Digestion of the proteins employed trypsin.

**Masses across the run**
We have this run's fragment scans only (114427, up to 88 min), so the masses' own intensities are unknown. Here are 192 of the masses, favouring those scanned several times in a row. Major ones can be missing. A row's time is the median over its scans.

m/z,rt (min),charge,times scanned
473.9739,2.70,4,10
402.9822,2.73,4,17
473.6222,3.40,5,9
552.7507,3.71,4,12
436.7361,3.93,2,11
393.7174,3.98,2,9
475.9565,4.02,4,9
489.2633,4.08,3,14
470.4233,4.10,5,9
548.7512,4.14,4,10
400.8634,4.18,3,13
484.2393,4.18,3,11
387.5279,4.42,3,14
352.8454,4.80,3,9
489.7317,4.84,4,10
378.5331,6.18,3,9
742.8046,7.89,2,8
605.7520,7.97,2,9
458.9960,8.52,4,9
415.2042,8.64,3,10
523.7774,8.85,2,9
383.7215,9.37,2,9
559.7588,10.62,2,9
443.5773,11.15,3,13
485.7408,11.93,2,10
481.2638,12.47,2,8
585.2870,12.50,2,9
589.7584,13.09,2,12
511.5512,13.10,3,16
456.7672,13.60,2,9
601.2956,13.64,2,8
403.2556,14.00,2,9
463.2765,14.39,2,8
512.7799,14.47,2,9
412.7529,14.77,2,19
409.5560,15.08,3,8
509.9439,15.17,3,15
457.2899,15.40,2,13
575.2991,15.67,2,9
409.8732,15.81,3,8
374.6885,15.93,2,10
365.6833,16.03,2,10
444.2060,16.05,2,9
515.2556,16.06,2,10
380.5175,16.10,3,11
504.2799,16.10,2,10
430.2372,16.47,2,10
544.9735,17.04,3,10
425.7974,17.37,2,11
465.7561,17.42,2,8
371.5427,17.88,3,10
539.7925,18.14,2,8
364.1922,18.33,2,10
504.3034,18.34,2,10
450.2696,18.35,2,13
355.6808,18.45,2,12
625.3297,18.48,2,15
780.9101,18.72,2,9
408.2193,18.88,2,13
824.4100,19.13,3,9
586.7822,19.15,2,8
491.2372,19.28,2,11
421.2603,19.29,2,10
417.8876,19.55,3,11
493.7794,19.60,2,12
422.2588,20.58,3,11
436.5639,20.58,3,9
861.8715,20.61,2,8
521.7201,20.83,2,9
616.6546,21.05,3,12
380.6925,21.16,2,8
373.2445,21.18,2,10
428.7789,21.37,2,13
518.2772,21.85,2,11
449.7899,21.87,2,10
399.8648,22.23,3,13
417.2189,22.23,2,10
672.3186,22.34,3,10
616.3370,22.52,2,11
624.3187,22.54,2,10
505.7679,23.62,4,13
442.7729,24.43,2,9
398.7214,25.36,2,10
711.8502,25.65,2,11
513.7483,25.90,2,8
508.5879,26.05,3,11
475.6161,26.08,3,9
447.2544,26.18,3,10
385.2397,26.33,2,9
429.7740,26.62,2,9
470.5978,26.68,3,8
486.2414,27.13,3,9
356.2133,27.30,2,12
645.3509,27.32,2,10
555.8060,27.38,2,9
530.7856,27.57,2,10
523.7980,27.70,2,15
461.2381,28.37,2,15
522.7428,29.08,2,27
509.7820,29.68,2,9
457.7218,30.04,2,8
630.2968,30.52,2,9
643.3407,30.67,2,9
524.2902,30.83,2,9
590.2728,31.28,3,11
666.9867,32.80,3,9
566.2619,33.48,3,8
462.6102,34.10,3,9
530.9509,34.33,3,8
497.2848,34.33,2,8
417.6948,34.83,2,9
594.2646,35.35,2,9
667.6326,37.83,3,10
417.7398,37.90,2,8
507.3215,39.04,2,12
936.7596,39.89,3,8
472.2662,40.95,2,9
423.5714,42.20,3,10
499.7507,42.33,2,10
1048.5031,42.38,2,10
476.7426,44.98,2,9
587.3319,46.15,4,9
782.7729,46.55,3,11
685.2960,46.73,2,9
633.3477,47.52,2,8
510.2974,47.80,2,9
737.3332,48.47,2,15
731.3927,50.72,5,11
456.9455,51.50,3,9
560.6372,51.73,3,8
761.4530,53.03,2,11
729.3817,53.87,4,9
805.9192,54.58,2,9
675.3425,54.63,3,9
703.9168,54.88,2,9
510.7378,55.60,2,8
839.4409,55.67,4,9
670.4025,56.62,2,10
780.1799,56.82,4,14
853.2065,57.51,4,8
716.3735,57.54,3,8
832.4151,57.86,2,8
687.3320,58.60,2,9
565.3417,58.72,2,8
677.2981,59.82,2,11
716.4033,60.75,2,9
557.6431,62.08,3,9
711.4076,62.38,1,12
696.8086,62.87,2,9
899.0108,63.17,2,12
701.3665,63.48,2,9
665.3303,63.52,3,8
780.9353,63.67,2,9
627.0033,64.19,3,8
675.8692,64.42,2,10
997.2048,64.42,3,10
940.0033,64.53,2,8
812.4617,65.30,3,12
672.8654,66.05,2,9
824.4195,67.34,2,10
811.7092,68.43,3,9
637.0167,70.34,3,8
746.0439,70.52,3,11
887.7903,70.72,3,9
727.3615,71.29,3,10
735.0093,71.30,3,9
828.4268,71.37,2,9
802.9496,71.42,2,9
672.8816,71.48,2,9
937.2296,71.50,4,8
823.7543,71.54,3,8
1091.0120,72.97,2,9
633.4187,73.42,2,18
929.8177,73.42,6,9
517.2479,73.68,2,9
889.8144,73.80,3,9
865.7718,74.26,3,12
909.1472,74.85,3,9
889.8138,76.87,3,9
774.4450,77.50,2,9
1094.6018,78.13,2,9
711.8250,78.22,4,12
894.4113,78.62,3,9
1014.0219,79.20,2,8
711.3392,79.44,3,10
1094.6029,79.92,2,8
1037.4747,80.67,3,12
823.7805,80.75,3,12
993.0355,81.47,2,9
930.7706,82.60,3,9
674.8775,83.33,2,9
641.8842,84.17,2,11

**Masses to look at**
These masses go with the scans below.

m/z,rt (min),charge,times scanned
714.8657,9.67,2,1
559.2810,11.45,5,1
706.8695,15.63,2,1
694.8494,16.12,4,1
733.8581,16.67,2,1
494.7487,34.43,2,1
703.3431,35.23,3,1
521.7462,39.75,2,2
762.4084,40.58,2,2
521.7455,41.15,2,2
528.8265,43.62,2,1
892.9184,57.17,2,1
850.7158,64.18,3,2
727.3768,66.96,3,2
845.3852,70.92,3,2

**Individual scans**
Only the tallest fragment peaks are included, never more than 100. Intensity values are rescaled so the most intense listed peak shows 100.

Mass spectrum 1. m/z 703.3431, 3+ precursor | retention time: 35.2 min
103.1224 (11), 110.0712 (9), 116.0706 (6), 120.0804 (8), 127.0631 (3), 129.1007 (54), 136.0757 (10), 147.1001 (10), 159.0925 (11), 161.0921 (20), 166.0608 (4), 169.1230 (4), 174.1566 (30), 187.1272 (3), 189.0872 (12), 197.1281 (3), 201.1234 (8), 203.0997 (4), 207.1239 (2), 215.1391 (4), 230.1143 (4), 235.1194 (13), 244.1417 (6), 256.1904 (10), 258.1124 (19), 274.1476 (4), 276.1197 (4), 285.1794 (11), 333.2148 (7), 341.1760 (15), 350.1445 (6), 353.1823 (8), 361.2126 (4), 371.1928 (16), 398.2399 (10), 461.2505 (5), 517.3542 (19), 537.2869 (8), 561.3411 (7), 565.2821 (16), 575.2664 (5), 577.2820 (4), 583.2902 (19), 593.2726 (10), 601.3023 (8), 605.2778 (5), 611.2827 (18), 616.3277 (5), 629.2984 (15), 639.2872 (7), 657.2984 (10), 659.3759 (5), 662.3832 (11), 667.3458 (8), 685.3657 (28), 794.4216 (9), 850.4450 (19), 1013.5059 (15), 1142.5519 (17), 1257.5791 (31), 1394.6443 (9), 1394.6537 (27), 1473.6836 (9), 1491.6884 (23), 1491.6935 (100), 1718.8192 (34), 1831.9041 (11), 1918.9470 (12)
Potential peptides:
  TSSLGGIPHDEYGMTSLSVR selected as M+1 (confidence 99%)
Annotated peaks: 110.0712 -> imm(H) | 136.0757 -> imm(Y) | 161.0921 -> a2 | 189.0872 -> b2 | 258.1124 -> b3-H2O | 276.1197 -> b3 | 350.1445 -> internal PHD | 371.1928 -> b4-H2O | 561.3411 -> y5 | 616.3277 -> b7 | 629.2984 -> b12++ | 662.3832 -> y6 | 850.4450 -> b9 | 1013.5059 -> y9 | 1142.5519 -> y10 | 1257.5791 -> b12 | 1394.6443 -> y12 | 1473.6836 -> y13-H2O | 1491.6884 -> y13 | 1718.8192 -> y16 | 1831.9041 -> y17 | 1918.9470 -> y18

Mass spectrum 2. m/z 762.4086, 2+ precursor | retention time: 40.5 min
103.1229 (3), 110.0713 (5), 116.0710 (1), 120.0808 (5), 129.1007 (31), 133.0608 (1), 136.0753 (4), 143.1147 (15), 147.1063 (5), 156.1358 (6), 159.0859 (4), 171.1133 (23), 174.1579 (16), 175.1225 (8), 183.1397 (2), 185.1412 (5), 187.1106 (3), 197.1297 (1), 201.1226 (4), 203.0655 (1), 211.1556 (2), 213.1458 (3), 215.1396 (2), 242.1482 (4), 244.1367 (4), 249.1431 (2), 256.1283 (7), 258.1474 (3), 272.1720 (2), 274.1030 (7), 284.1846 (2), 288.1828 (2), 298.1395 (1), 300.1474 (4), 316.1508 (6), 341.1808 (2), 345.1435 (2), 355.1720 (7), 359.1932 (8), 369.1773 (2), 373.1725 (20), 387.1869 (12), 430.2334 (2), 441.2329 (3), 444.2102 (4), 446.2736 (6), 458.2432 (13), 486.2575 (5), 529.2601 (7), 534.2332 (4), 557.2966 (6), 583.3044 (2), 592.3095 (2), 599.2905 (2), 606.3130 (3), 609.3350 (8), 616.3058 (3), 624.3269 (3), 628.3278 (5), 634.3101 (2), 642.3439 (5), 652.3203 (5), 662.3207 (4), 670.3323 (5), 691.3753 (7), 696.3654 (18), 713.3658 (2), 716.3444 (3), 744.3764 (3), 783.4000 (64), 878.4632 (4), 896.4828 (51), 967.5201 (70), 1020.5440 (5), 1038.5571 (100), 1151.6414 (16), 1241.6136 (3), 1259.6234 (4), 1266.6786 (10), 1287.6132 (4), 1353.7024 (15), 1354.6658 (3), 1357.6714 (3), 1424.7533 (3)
Potential peptides:
  VASDIAALSSYGTIR (confidence 99%)
Annotated peaks: 136.0753 -> imm(Y) | 171.1133 -> b2 | 197.1297 -> internal TI-H2O | 201.1226 -> internal LS | 203.0655 -> internal SD | 215.1396 -> internal TI | 258.1474 -> b3 | 274.1030 -> internal ASD | 298.1395 -> internal SDI-H2O | 316.1508 -> internal SDI | 359.1932 -> internal ALSS | 373.1725 -> b4 | 387.1869 -> internal ASDI | 446.2736 -> y4 | 486.2575 -> b5 | 557.2966 -> b6 | 592.3095 -> y5-NH3 | 609.3350 -> y5 | 628.3278 -> b7 | 696.3654 -> y6 | 783.4000 -> y7 | 878.4632 -> y8-H2O | 896.4828 -> y8 | 967.5201 -> y9 | 1020.5440 -> y10-H2O | 1038.5571 -> y10 | 1151.6414 -> y11 | 1266.6786 -> y12 | 1353.7024 -> y13 | 1424.7533 -> y14

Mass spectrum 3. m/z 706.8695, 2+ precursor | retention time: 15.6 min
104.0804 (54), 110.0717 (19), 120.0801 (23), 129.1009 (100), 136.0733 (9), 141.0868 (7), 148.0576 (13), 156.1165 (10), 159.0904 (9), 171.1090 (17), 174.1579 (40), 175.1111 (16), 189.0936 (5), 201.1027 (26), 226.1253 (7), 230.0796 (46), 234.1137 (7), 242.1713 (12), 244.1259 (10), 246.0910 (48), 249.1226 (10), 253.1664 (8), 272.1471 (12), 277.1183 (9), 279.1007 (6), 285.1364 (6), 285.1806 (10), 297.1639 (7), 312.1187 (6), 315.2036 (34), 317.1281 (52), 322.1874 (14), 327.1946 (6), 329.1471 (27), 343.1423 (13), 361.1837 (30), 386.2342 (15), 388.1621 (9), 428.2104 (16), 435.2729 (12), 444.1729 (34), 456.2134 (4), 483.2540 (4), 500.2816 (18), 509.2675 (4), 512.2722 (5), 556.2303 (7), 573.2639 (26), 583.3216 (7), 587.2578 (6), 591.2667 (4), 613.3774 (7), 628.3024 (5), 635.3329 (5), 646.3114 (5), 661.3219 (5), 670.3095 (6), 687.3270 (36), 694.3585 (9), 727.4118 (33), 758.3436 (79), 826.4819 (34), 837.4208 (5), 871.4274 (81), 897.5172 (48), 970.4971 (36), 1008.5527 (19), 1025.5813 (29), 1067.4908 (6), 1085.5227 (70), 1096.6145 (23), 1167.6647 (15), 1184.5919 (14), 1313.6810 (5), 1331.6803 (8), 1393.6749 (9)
Potential peptides:
  MNAAQAVNINAPAK (confidence 99%)
Annotated peaks: 129.1009 -> y1-H2O | 246.0910 -> b2 | 315.2036 -> y3 | 317.1281 -> b3 | 386.2342 -> y4 | 388.1621 -> b4 | 483.2540 -> y5-NH3 | 500.2816 -> y5 | 587.2578 -> b6 | 613.3774 -> y6 | 727.4118 -> y7 | 826.4819 -> y8 | 897.5172 -> y9 | 1008.5527 -> y10-NH3 | 1025.5813 -> y10 | 1096.6145 -> y11 | 1167.6647 -> y12

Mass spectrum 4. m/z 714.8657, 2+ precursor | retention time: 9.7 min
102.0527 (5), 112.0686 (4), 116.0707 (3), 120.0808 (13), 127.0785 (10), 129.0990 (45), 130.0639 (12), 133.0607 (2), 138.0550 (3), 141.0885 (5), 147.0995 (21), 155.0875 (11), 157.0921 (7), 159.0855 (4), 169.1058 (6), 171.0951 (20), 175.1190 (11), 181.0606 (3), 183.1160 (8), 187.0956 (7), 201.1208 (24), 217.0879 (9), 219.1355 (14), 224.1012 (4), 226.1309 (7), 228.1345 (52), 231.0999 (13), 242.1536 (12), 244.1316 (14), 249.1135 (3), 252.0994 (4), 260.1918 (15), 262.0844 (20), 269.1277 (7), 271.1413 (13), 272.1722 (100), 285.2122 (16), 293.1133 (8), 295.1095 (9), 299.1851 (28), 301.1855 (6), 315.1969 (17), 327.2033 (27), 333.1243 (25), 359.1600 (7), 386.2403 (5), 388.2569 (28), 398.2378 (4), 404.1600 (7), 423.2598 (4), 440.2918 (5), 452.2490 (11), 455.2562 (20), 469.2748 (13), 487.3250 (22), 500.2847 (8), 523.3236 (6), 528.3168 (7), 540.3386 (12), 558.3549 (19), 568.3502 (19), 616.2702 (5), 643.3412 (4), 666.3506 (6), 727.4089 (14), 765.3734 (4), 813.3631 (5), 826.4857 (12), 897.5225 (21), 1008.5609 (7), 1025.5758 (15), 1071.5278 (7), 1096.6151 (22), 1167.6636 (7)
Relative to scan 3, this peptide measures about 15.99 Da heavier. Shared peaks include that scan's y4, y5, y7, y8, y9, y10, y11 and y12. Shifted by that mass: that scan's b2 to 262.0844, b3 to 333.1243, b4 to 404.1600.
Potential peptides:
  M(+15.99)NAAQAVNINAPAK (confidence 99%)
Annotated peaks: 201.1208 -> y2-NH3 | 262.0844 -> b2 | 269.1277 -> b3-CH4SO | 271.1413 -> internal AAQ | 315.1969 -> y3 | 327.2033 -> internal VNI | 333.1243 -> b3 | 386.2403 -> y4 | 398.2378 -> internal AVNI | 404.1600 -> b4 | 500.2847 -> y5 | 727.4089 -> y7 | 826.4857 -> y8 | 897.5225 -> y9 | 1008.5609 -> y10-NH3 | 1025.5758 -> y10 | 1096.6151 -> y11 | 1167.6636 -> y12

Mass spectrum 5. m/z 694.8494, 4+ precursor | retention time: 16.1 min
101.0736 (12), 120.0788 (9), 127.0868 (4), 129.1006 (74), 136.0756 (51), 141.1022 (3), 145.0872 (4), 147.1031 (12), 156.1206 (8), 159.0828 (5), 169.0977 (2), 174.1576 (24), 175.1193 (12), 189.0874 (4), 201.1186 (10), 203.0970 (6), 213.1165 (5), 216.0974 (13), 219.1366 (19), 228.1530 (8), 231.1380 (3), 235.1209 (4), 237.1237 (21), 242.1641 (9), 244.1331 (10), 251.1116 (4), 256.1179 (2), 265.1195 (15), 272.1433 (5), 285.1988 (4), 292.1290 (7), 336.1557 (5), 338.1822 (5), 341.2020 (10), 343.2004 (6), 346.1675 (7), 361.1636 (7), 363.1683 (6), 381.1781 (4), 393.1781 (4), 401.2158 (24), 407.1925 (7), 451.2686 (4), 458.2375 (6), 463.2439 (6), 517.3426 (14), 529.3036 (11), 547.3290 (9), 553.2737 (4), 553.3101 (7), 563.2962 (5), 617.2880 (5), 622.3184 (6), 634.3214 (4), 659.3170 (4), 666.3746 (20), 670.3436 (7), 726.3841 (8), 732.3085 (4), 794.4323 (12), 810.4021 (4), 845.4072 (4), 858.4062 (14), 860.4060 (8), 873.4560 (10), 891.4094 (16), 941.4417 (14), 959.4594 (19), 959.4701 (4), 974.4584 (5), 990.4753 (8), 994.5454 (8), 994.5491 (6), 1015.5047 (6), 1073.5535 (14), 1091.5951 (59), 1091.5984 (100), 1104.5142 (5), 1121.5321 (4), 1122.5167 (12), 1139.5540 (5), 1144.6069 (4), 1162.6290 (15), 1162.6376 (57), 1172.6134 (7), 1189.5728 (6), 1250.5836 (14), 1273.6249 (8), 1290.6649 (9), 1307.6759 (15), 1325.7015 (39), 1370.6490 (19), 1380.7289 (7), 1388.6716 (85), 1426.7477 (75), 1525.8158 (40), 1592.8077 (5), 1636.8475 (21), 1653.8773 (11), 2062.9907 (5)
Potential peptides:
  VKDPETGMTYQVTYAPSLQHKPER selected as M+1 (confidence 99%)
Annotated peaks: 136.0756 -> imm(Y) | 175.1193 -> y1 | 336.1557 -> internal TYA | 343.2004 -> b3 | 393.1781 -> internal TYQ | 401.2158 -> y3 | 529.3036 -> y4 | 563.2962 -> internal PSLQH | 666.3746 -> y5 | 670.3436 -> b6 | 794.4323 -> y6 | 858.4062 -> b8 | 941.4417 -> b9-H2O | 959.4594 -> b9 | 994.5454 -> y8 | 1091.5951 -> y9 | 1104.5142 -> b10-H2O | 1122.5167 -> b10 | 1162.6290 -> y10 | 1250.5836 -> b11 | 1307.6759 -> y11-H2O | 1325.7015 -> y11 | 1426.7477 -> y12 | 1525.8158 -> y13 | 1636.8475 -> y14-NH3 | 1653.8773 -> y14

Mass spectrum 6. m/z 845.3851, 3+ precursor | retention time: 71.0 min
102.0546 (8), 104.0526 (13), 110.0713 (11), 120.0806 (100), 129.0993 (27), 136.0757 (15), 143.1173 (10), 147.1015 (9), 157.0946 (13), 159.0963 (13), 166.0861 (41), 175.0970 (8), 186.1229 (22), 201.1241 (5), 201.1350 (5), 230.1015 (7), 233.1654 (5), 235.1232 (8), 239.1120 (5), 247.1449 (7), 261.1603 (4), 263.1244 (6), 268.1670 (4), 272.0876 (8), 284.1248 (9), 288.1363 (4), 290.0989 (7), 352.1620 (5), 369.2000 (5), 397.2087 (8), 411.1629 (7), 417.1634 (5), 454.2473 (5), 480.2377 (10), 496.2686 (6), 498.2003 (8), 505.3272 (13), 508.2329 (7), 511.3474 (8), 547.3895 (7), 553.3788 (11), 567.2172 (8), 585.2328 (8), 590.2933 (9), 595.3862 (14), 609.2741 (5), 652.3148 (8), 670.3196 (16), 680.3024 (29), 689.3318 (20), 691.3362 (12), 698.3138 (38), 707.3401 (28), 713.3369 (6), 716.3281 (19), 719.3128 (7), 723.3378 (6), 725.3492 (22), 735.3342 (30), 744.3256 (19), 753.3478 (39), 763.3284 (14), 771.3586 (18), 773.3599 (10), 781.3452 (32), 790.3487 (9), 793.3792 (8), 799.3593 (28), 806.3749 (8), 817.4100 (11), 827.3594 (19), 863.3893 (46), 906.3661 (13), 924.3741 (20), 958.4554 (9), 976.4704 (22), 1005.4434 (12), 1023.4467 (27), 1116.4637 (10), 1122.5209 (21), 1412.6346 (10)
Potential peptides:
  GVMGYTEDAVVSSDFLGDTHSSIF (confidence 99%)
Annotated peaks: 102.0546 -> imm(E) | 104.0526 -> imm(M) | 110.0713 -> imm(H) | 120.0806 -> imm(F) | 136.0757 -> imm(Y) | 157.0946 -> b2 | 166.0861 -> y1 | 261.1603 -> y2-H2O | 272.0876 -> internal SSD-H2O | 288.1363 -> b3 | 290.0989 -> internal SSD | 411.1629 -> internal GDTH | 417.1634 -> internal TEDA | 590.2933 -> y5 | 609.2741 -> b6 | 691.3362 -> y6 | 806.3749 -> y7 | 863.3893 -> y8 | 906.3661 -> b9-H2O | 924.3741 -> b9 | 958.4554 -> y9-H2O | 976.4704 -> y9 | 1005.4434 -> b10-H2O | 1023.4467 -> b10 | 1122.5209 -> b11 | 1412.6346 -> y13

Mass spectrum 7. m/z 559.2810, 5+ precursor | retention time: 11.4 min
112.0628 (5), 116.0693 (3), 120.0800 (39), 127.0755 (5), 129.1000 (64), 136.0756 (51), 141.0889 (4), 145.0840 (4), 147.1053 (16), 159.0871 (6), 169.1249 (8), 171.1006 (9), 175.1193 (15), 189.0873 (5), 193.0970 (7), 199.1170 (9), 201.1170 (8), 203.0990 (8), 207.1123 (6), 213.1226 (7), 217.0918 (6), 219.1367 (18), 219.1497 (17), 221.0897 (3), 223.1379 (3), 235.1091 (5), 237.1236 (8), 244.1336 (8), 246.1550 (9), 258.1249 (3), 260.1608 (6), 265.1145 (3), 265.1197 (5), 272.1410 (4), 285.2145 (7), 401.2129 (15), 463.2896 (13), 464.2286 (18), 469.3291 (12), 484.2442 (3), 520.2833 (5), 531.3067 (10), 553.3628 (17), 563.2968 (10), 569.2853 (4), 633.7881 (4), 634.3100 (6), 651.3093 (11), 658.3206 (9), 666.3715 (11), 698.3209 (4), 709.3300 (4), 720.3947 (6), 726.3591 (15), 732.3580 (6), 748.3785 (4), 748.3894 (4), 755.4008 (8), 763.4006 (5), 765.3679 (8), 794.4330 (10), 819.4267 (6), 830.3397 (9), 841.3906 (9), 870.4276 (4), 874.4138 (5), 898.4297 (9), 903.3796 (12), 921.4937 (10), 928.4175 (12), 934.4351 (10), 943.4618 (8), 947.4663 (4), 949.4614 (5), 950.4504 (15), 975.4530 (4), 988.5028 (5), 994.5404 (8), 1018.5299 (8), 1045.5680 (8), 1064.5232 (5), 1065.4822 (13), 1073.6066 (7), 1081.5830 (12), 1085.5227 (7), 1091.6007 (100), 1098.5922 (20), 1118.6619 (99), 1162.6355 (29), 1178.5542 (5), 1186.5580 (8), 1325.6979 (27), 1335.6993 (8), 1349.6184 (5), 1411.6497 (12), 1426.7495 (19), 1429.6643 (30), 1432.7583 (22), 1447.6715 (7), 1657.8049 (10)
Potential peptides:
  VKDPETGM(+15.99)TYQVTYAPSLQHKPER selected as M+1 (confidence 95%)
Annotated peaks: 136.0756 -> imm(Y) | 175.1193 -> y1 | 401.2129 -> y3 | 563.2968 -> internal PSLQH | 569.2853 -> b5 | 633.7881 -> b11++ | 666.3715 -> y5 | 763.4006 -> y13++ | 794.4330 -> y6 | 874.4138 -> b8 | 934.4351 -> b17-NH3++ | 975.4530 -> b9 | 994.5404 -> y8 | 1091.6007 -> y9 | 1162.6355 -> y10 | 1325.6979 -> y11 | 1426.7495 -> y12

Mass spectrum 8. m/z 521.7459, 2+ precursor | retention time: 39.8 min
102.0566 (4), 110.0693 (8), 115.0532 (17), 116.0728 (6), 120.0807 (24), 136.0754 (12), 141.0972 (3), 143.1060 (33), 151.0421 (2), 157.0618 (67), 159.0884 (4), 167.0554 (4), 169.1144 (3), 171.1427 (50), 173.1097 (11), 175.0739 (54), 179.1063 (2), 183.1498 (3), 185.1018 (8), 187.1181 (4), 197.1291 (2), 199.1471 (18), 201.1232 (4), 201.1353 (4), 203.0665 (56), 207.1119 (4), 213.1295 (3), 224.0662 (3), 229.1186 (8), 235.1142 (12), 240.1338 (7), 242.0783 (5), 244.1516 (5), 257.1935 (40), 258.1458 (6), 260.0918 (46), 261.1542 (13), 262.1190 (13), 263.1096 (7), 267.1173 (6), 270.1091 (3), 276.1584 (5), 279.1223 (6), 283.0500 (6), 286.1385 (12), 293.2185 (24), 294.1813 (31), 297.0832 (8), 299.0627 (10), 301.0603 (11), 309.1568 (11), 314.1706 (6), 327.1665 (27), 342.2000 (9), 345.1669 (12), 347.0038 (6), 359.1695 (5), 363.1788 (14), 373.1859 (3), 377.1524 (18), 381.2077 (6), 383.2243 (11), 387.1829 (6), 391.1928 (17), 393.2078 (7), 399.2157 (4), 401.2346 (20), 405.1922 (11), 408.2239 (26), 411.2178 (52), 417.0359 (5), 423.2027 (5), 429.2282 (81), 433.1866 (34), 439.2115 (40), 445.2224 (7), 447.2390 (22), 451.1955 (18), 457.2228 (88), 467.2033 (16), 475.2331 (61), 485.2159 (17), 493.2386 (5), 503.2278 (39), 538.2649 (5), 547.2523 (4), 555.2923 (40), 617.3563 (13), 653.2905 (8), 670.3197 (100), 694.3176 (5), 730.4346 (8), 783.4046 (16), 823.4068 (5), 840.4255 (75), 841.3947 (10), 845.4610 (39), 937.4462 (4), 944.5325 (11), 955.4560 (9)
Potential peptides:
  SN(+0.98)GLDFNFK (confidence 99%)
Annotated peaks: 120.0807 -> imm(F) | 175.0739 -> a2 | 203.0665 -> b2 | 242.0783 -> b3-H2O | 286.1385 -> internal N(+0.98)GL | 294.1813 -> y2 | 408.2239 -> y3 | 538.2649 -> y4-NH3 | 555.2923 -> y4 | 653.2905 -> y5-NH3 | 670.3197 -> y5 | 783.4046 -> y6 | 823.4068 -> y7-NH3 | 840.4255 -> y7 | 937.4462 -> y8-H2O | 955.4560 -> y8

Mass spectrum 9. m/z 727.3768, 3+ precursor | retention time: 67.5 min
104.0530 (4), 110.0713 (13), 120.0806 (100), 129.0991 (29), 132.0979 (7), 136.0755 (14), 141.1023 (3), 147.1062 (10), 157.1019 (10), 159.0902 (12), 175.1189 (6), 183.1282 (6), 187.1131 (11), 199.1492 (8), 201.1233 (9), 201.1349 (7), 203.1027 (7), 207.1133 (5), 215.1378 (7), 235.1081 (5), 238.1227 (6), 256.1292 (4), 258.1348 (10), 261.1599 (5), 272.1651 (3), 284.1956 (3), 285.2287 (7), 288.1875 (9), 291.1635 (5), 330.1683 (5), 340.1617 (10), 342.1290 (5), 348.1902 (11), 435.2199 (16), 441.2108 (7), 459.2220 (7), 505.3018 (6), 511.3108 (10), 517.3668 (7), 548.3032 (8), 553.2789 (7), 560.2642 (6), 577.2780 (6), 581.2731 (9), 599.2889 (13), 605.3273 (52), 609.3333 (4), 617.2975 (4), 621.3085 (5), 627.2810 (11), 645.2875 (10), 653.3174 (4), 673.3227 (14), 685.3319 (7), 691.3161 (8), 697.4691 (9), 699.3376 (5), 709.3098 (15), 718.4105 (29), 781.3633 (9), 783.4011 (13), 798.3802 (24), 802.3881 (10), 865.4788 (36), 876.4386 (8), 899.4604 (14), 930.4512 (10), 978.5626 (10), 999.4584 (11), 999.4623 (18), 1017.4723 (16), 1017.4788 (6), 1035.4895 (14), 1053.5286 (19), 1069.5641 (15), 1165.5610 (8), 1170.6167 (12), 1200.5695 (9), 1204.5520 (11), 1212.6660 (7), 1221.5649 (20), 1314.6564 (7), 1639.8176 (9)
Potential peptides:
  SGLSNPNQPASFLFLGLSGSGK selected as M+2 (confidence 99%)
Annotated peaks: 120.0806 -> imm(F) | 256.1292 -> internal PAS | 284.1956 -> internal LGL | 291.1635 -> y3 | 340.1617 -> internal PNQ | 348.1902 -> y4 | 435.2199 -> y5 | 441.2108 -> b5-H2O | 459.2220 -> b5 | 548.3032 -> y6 | 605.3273 -> y7 | 718.4105 -> y8 | 798.3802 -> b8 | 865.4788 -> y9 | 978.5626 -> y10 | 1035.4895 -> b11-H2O | 1200.5695 -> b12 | 1212.6660 -> y12

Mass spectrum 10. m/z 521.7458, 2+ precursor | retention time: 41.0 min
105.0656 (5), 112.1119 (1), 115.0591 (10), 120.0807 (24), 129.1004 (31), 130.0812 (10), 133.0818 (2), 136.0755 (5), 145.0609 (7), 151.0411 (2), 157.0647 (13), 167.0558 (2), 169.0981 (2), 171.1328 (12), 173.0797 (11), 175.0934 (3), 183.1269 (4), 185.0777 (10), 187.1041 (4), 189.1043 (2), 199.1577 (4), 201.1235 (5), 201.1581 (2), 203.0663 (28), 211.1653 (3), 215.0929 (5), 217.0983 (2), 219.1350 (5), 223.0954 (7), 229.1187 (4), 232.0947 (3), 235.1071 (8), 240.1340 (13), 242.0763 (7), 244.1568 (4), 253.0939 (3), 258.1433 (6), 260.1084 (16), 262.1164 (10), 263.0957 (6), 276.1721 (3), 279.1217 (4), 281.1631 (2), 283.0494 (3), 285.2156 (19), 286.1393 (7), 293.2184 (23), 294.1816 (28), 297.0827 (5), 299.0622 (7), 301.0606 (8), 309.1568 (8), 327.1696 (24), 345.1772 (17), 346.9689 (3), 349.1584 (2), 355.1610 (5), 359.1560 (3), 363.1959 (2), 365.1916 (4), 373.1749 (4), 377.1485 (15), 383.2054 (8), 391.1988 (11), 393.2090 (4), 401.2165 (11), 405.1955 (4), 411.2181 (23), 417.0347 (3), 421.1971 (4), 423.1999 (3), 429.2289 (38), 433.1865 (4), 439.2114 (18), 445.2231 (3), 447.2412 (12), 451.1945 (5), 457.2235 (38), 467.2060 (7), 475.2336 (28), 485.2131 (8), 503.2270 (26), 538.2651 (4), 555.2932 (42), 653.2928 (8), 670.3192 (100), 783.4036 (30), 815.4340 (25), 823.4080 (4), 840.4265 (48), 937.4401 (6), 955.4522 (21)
Same precursor as scan 8. Recurring here: scan 8's b2, y2, y4, y5, y6, y7 and y8.
Potential peptides:
  SN(+0.98)GLDFNFK (confidence 99%)
Annotated peaks: 120.0807 -> imm(F) | 203.0663 -> b2 | 232.0947 -> a3 | 242.0763 -> b3-H2O | 276.1721 -> y2-H2O | 286.1393 -> internal N(+0.98)GL | 294.1816 -> y2 | 345.1772 -> a4 | 355.1610 -> b4-H2O | 373.1749 -> b4 | 377.1485 -> internal DFN | 391.1988 -> y3-NH3 | 538.2651 -> y4-NH3 | 555.2932 -> y4 | 653.2928 -> y5-NH3 | 670.3192 -> y5 | 783.4036 -> y6 | 840.4265 -> y7 | 937.4401 -> y8-H2O | 955.4522 -> y8

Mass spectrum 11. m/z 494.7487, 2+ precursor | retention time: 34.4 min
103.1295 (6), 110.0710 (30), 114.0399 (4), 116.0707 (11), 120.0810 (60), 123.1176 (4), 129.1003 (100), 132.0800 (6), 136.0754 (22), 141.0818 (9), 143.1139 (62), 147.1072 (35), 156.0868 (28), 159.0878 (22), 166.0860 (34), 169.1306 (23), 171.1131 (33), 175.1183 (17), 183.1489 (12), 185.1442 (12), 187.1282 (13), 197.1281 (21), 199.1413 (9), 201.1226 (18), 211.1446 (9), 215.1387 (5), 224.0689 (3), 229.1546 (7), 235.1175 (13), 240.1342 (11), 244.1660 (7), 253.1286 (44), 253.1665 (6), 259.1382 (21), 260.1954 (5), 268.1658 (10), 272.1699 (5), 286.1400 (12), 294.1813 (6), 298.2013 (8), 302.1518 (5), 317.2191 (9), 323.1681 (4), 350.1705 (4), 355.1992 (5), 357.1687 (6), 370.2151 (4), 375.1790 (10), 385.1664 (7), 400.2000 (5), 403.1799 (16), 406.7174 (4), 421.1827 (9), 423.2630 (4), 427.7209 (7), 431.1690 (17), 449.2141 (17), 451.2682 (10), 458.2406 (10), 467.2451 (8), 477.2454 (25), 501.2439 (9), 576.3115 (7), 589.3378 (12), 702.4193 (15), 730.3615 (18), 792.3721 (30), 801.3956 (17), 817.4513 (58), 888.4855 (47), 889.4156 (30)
Potential peptides:
  VPGFSTFPH (confidence 75%)
  something else (confidence 25%)
Annotated peaks: 110.0710 -> imm(H) | 120.0810 -> imm(F) | 169.1306 -> a2 | 197.1281 -> b2 | 235.1175 -> y2-H2O | 253.1286 -> y2 | 302.1518 -> internal PGF | 400.2000 -> y3 | 501.2439 -> y4 | 792.3721 -> y7 | 889.4156 -> y8

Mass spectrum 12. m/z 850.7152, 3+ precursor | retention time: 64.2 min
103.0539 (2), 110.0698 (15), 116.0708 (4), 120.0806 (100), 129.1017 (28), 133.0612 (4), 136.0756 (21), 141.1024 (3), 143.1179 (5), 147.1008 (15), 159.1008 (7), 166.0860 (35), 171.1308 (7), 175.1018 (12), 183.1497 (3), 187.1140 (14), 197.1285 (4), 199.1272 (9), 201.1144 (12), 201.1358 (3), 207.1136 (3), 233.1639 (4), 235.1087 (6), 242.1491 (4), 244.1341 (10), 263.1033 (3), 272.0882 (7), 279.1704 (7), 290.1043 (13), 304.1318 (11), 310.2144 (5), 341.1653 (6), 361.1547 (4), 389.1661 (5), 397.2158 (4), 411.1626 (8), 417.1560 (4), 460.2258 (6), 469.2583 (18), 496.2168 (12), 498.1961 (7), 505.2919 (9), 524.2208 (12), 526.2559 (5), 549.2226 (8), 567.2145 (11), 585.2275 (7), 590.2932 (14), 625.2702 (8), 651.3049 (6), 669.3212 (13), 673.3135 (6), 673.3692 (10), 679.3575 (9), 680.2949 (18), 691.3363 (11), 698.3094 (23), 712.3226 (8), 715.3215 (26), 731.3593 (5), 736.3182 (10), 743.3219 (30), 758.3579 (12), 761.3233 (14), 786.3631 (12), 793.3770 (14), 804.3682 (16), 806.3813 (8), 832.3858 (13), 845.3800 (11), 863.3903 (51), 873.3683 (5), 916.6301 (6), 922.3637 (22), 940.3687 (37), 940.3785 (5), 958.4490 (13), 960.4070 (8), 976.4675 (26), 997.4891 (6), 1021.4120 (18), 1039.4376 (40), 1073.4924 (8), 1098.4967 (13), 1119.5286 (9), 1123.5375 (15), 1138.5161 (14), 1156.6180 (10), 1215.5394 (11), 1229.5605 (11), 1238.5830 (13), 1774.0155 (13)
Relative to scan 6, this peptide measures about 15.99 Da heavier. Recurring here: that scan's y1, y5, y6, y7, y8 and y9. Shifted by that mass: scan 6's b3 to 304.1318, b6 to 625.2702, b9 to 940.3687, b10 to 1039.4376, b11 to 1138.5161.
Potential peptides:
  GVM(+15.99)GYTEDAVVSSDFLGDTHSSIF (confidence 99%)
Annotated peaks: 110.0698 -> imm(H) | 120.0806 -> imm(F) | 129.1017 -> a2 | 136.0756 -> imm(Y) | 166.0860 -> y1 | 235.1087 -> internal DF-CO | 263.1033 -> internal DF | 279.1704 -> y2 | 304.1318 -> b3 | 361.1547 -> b4 | 389.1661 -> internal VSSD | 411.1626 -> internal GDTH | 524.2208 -> b5 | 590.2932 -> y5 | 625.2702 -> b6 | 691.3363 -> y6 | 806.3813 -> y7 | 832.3858 -> y16-H2O++ | 845.3800 -> y8-H2O | 863.3903 -> y8 | 922.3637 -> b9-H2O | 940.3687 -> b9 | 958.4490 -> y9-H2O | 976.4675 -> y9 | 1021.4120 -> b10-H2O | 1039.4376 -> b10 | 1123.5375 -> y10 | 1138.5161 -> b11 | 1238.5830 -> y11

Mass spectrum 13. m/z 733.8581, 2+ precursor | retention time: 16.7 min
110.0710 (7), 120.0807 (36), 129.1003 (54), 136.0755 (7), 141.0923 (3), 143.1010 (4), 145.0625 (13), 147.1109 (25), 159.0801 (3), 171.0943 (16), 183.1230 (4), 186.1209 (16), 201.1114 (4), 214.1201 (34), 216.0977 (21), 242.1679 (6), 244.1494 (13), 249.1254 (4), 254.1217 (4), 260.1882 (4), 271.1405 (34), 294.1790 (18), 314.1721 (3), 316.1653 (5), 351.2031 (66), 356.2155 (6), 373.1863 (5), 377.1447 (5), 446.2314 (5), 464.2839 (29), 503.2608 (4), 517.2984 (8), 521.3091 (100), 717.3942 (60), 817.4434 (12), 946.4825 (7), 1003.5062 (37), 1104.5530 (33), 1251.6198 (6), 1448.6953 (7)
Potential peptides:
  SGAFTGENSVEQIK (confidence 99%)
Annotated peaks: 120.0807 -> imm(F) | 145.0625 -> b2 | 147.1109 -> y1 | 216.0977 -> b3 | 517.2984 -> y4 | 817.4434 -> y7 | 946.4825 -> y8 | 1003.5062 -> y9 | 1104.5530 -> y10 | 1251.6198 -> y11

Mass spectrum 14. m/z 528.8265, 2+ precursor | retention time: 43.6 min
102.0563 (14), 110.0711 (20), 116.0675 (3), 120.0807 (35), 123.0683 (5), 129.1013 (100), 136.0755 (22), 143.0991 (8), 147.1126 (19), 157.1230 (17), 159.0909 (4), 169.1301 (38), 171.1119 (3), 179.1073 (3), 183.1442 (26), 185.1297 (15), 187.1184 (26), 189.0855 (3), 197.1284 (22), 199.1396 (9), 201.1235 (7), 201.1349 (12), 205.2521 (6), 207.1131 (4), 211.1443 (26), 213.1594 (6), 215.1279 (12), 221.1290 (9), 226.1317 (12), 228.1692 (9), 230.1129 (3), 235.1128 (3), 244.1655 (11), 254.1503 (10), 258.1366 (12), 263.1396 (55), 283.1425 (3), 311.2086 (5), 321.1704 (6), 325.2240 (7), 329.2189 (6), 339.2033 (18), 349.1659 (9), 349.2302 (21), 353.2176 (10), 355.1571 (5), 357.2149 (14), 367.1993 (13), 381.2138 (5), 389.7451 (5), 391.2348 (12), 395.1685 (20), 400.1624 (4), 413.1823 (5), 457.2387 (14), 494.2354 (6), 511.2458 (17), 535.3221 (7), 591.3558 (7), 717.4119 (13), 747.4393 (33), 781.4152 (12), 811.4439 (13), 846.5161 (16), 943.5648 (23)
Potential peptides:
  LPVGVTVKPF (confidence 99%)
Annotated peaks: 120.0807 -> imm(F) | 211.1443 -> b2 | 254.1503 -> internal PVG | 263.1396 -> y2 | 311.2086 -> internal TVK-H2O | 325.2240 -> internal VKP | 329.2189 -> internal TVK | 353.2176 -> internal PVGV | 357.2149 -> internal VGVT | 391.2348 -> y3 | 591.3558 -> y5 | 747.4393 -> y7 | 846.5161 -> y8 | 943.5648 -> y9

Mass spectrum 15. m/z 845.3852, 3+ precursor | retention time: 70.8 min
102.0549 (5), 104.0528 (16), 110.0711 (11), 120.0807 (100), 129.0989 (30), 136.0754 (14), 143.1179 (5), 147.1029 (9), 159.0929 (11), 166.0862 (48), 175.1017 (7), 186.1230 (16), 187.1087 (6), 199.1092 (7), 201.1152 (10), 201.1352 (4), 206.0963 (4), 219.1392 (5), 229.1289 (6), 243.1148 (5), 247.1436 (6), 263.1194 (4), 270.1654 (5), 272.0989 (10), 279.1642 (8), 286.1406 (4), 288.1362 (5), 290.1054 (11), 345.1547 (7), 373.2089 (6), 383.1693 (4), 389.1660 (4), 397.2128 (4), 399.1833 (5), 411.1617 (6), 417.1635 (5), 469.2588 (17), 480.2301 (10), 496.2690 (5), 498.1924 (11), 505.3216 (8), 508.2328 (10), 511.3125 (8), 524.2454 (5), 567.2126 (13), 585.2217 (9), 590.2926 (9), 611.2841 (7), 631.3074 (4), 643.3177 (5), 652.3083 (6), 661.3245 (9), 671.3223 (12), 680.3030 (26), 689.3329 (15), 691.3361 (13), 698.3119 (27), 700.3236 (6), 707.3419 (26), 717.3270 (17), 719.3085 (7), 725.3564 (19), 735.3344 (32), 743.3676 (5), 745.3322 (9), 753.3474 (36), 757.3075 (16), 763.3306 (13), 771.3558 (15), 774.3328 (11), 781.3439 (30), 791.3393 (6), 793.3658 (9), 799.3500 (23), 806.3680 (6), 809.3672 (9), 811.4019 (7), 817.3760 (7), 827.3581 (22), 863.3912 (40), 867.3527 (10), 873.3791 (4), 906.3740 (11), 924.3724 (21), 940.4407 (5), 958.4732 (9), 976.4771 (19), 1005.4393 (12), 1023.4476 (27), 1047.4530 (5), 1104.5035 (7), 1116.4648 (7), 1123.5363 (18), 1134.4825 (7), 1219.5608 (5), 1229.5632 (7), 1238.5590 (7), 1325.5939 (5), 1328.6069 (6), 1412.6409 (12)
Same precursor as scan 6 and at about the same time. Shared peaks include scan 6's b10, y1, y5, y6, y7, y8, y9 and y13.
Potential peptides:
  GVMGYTEDAVVSSDFLGDTHSSIF (confidence 99%)
Annotated peaks: 102.0549 -> imm(E) | 104.0528 -> imm(M) | 110.0711 -> imm(H) | 120.0807 -> imm(F) | 136.0754 -> imm(Y) | 166.0862 -> y1 | 286.1406 -> internal DAV | 288.1362 -> b3 | 345.1547 -> b4 | 373.2089 -> internal VVSS | 389.1660 -> internal VSSD | 411.1617 -> internal GDTH | 417.1635 -> internal TEDA | 590.2926 -> y5 | 691.3361 -> y6 | 806.3680 -> y7 | 863.3912 -> y8 | 906.3740 -> b9-H2O | 924.3724 -> b9 | 958.4732 -> y9-H2O | 976.4771 -> y9 | 1005.4393 -> b10-H2O | 1023.4476 -> b10 | 1104.5035 -> b11-H2O | 1123.5363 -> y10 | 1238.5590 -> y11 | 1325.5939 -> y12 | 1412.6409 -> y13

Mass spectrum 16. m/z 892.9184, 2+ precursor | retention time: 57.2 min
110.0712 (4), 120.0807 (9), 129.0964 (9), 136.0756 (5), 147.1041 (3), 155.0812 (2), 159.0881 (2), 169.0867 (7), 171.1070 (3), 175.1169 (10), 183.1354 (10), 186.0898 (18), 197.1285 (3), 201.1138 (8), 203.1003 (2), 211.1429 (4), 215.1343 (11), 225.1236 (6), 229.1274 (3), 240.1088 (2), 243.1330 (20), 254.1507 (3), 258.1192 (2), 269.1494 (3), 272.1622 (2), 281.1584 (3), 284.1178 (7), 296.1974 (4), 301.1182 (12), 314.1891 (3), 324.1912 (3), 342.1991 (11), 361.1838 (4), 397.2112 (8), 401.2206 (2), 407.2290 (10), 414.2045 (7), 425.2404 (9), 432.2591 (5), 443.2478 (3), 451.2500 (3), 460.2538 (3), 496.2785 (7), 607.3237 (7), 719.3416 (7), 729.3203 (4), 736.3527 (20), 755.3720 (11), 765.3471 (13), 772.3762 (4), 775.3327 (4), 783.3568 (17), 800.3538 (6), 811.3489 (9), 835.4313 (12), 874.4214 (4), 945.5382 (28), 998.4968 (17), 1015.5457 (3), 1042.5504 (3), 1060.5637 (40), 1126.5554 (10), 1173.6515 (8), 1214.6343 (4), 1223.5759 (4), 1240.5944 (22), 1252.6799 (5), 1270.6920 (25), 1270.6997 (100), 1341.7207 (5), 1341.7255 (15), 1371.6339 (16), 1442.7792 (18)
Potential peptides:
  NADLMNQYVEFVADR (confidence 99%)
Annotated peaks: 120.0807 -> imm(F) | 136.0756 -> imm(Y) | 175.1169 -> y1 | 186.0898 -> b2 | 301.1182 -> b3 | 361.1838 -> y3 | 414.2045 -> b4 | 460.2538 -> y4 | 607.3237 -> y5 | 719.3416 -> y6-NH3 | 736.3527 -> y6 | 835.4313 -> y7 | 998.4968 -> y8 | 1126.5554 -> y9 | 1223.5759 -> y10-NH3 | 1240.5944 -> y10 | 1371.6339 -> y11

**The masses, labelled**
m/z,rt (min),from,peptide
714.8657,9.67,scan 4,M(+15.99)NAAQAVNINAPAK
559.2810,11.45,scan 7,VKDPETGM(+15.99)TYQVTYAPSLQHKPER selected as M+1
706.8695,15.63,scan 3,MNAAQAVNINAPAK
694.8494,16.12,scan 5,VKDPETGMTYQVTYAPSLQHKPER selected as M+1
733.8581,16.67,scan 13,SGAFTGENSVEQIK
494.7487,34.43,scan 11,VPGFSTFPH (uncertain)
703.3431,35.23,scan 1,TSSLGGIPHDEYGMTSLSVR selected as M+1
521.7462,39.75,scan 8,SN(+0.98)GLDFNFK
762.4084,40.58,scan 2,VASDIAALSSYGTIR
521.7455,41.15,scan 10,SN(+0.98)GLDFNFK
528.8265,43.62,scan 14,LPVGVTVKPF
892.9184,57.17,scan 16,NADLMNQYVEFVADR
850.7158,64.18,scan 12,GVM(+15.99)GYTEDAVVSSDFLGDTHSSIF
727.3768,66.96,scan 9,SGLSNPNQPASFLFLGLSGSGK selected as M+2
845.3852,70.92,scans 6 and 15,GVMGYTEDAVVSSDFLGDTHSSIF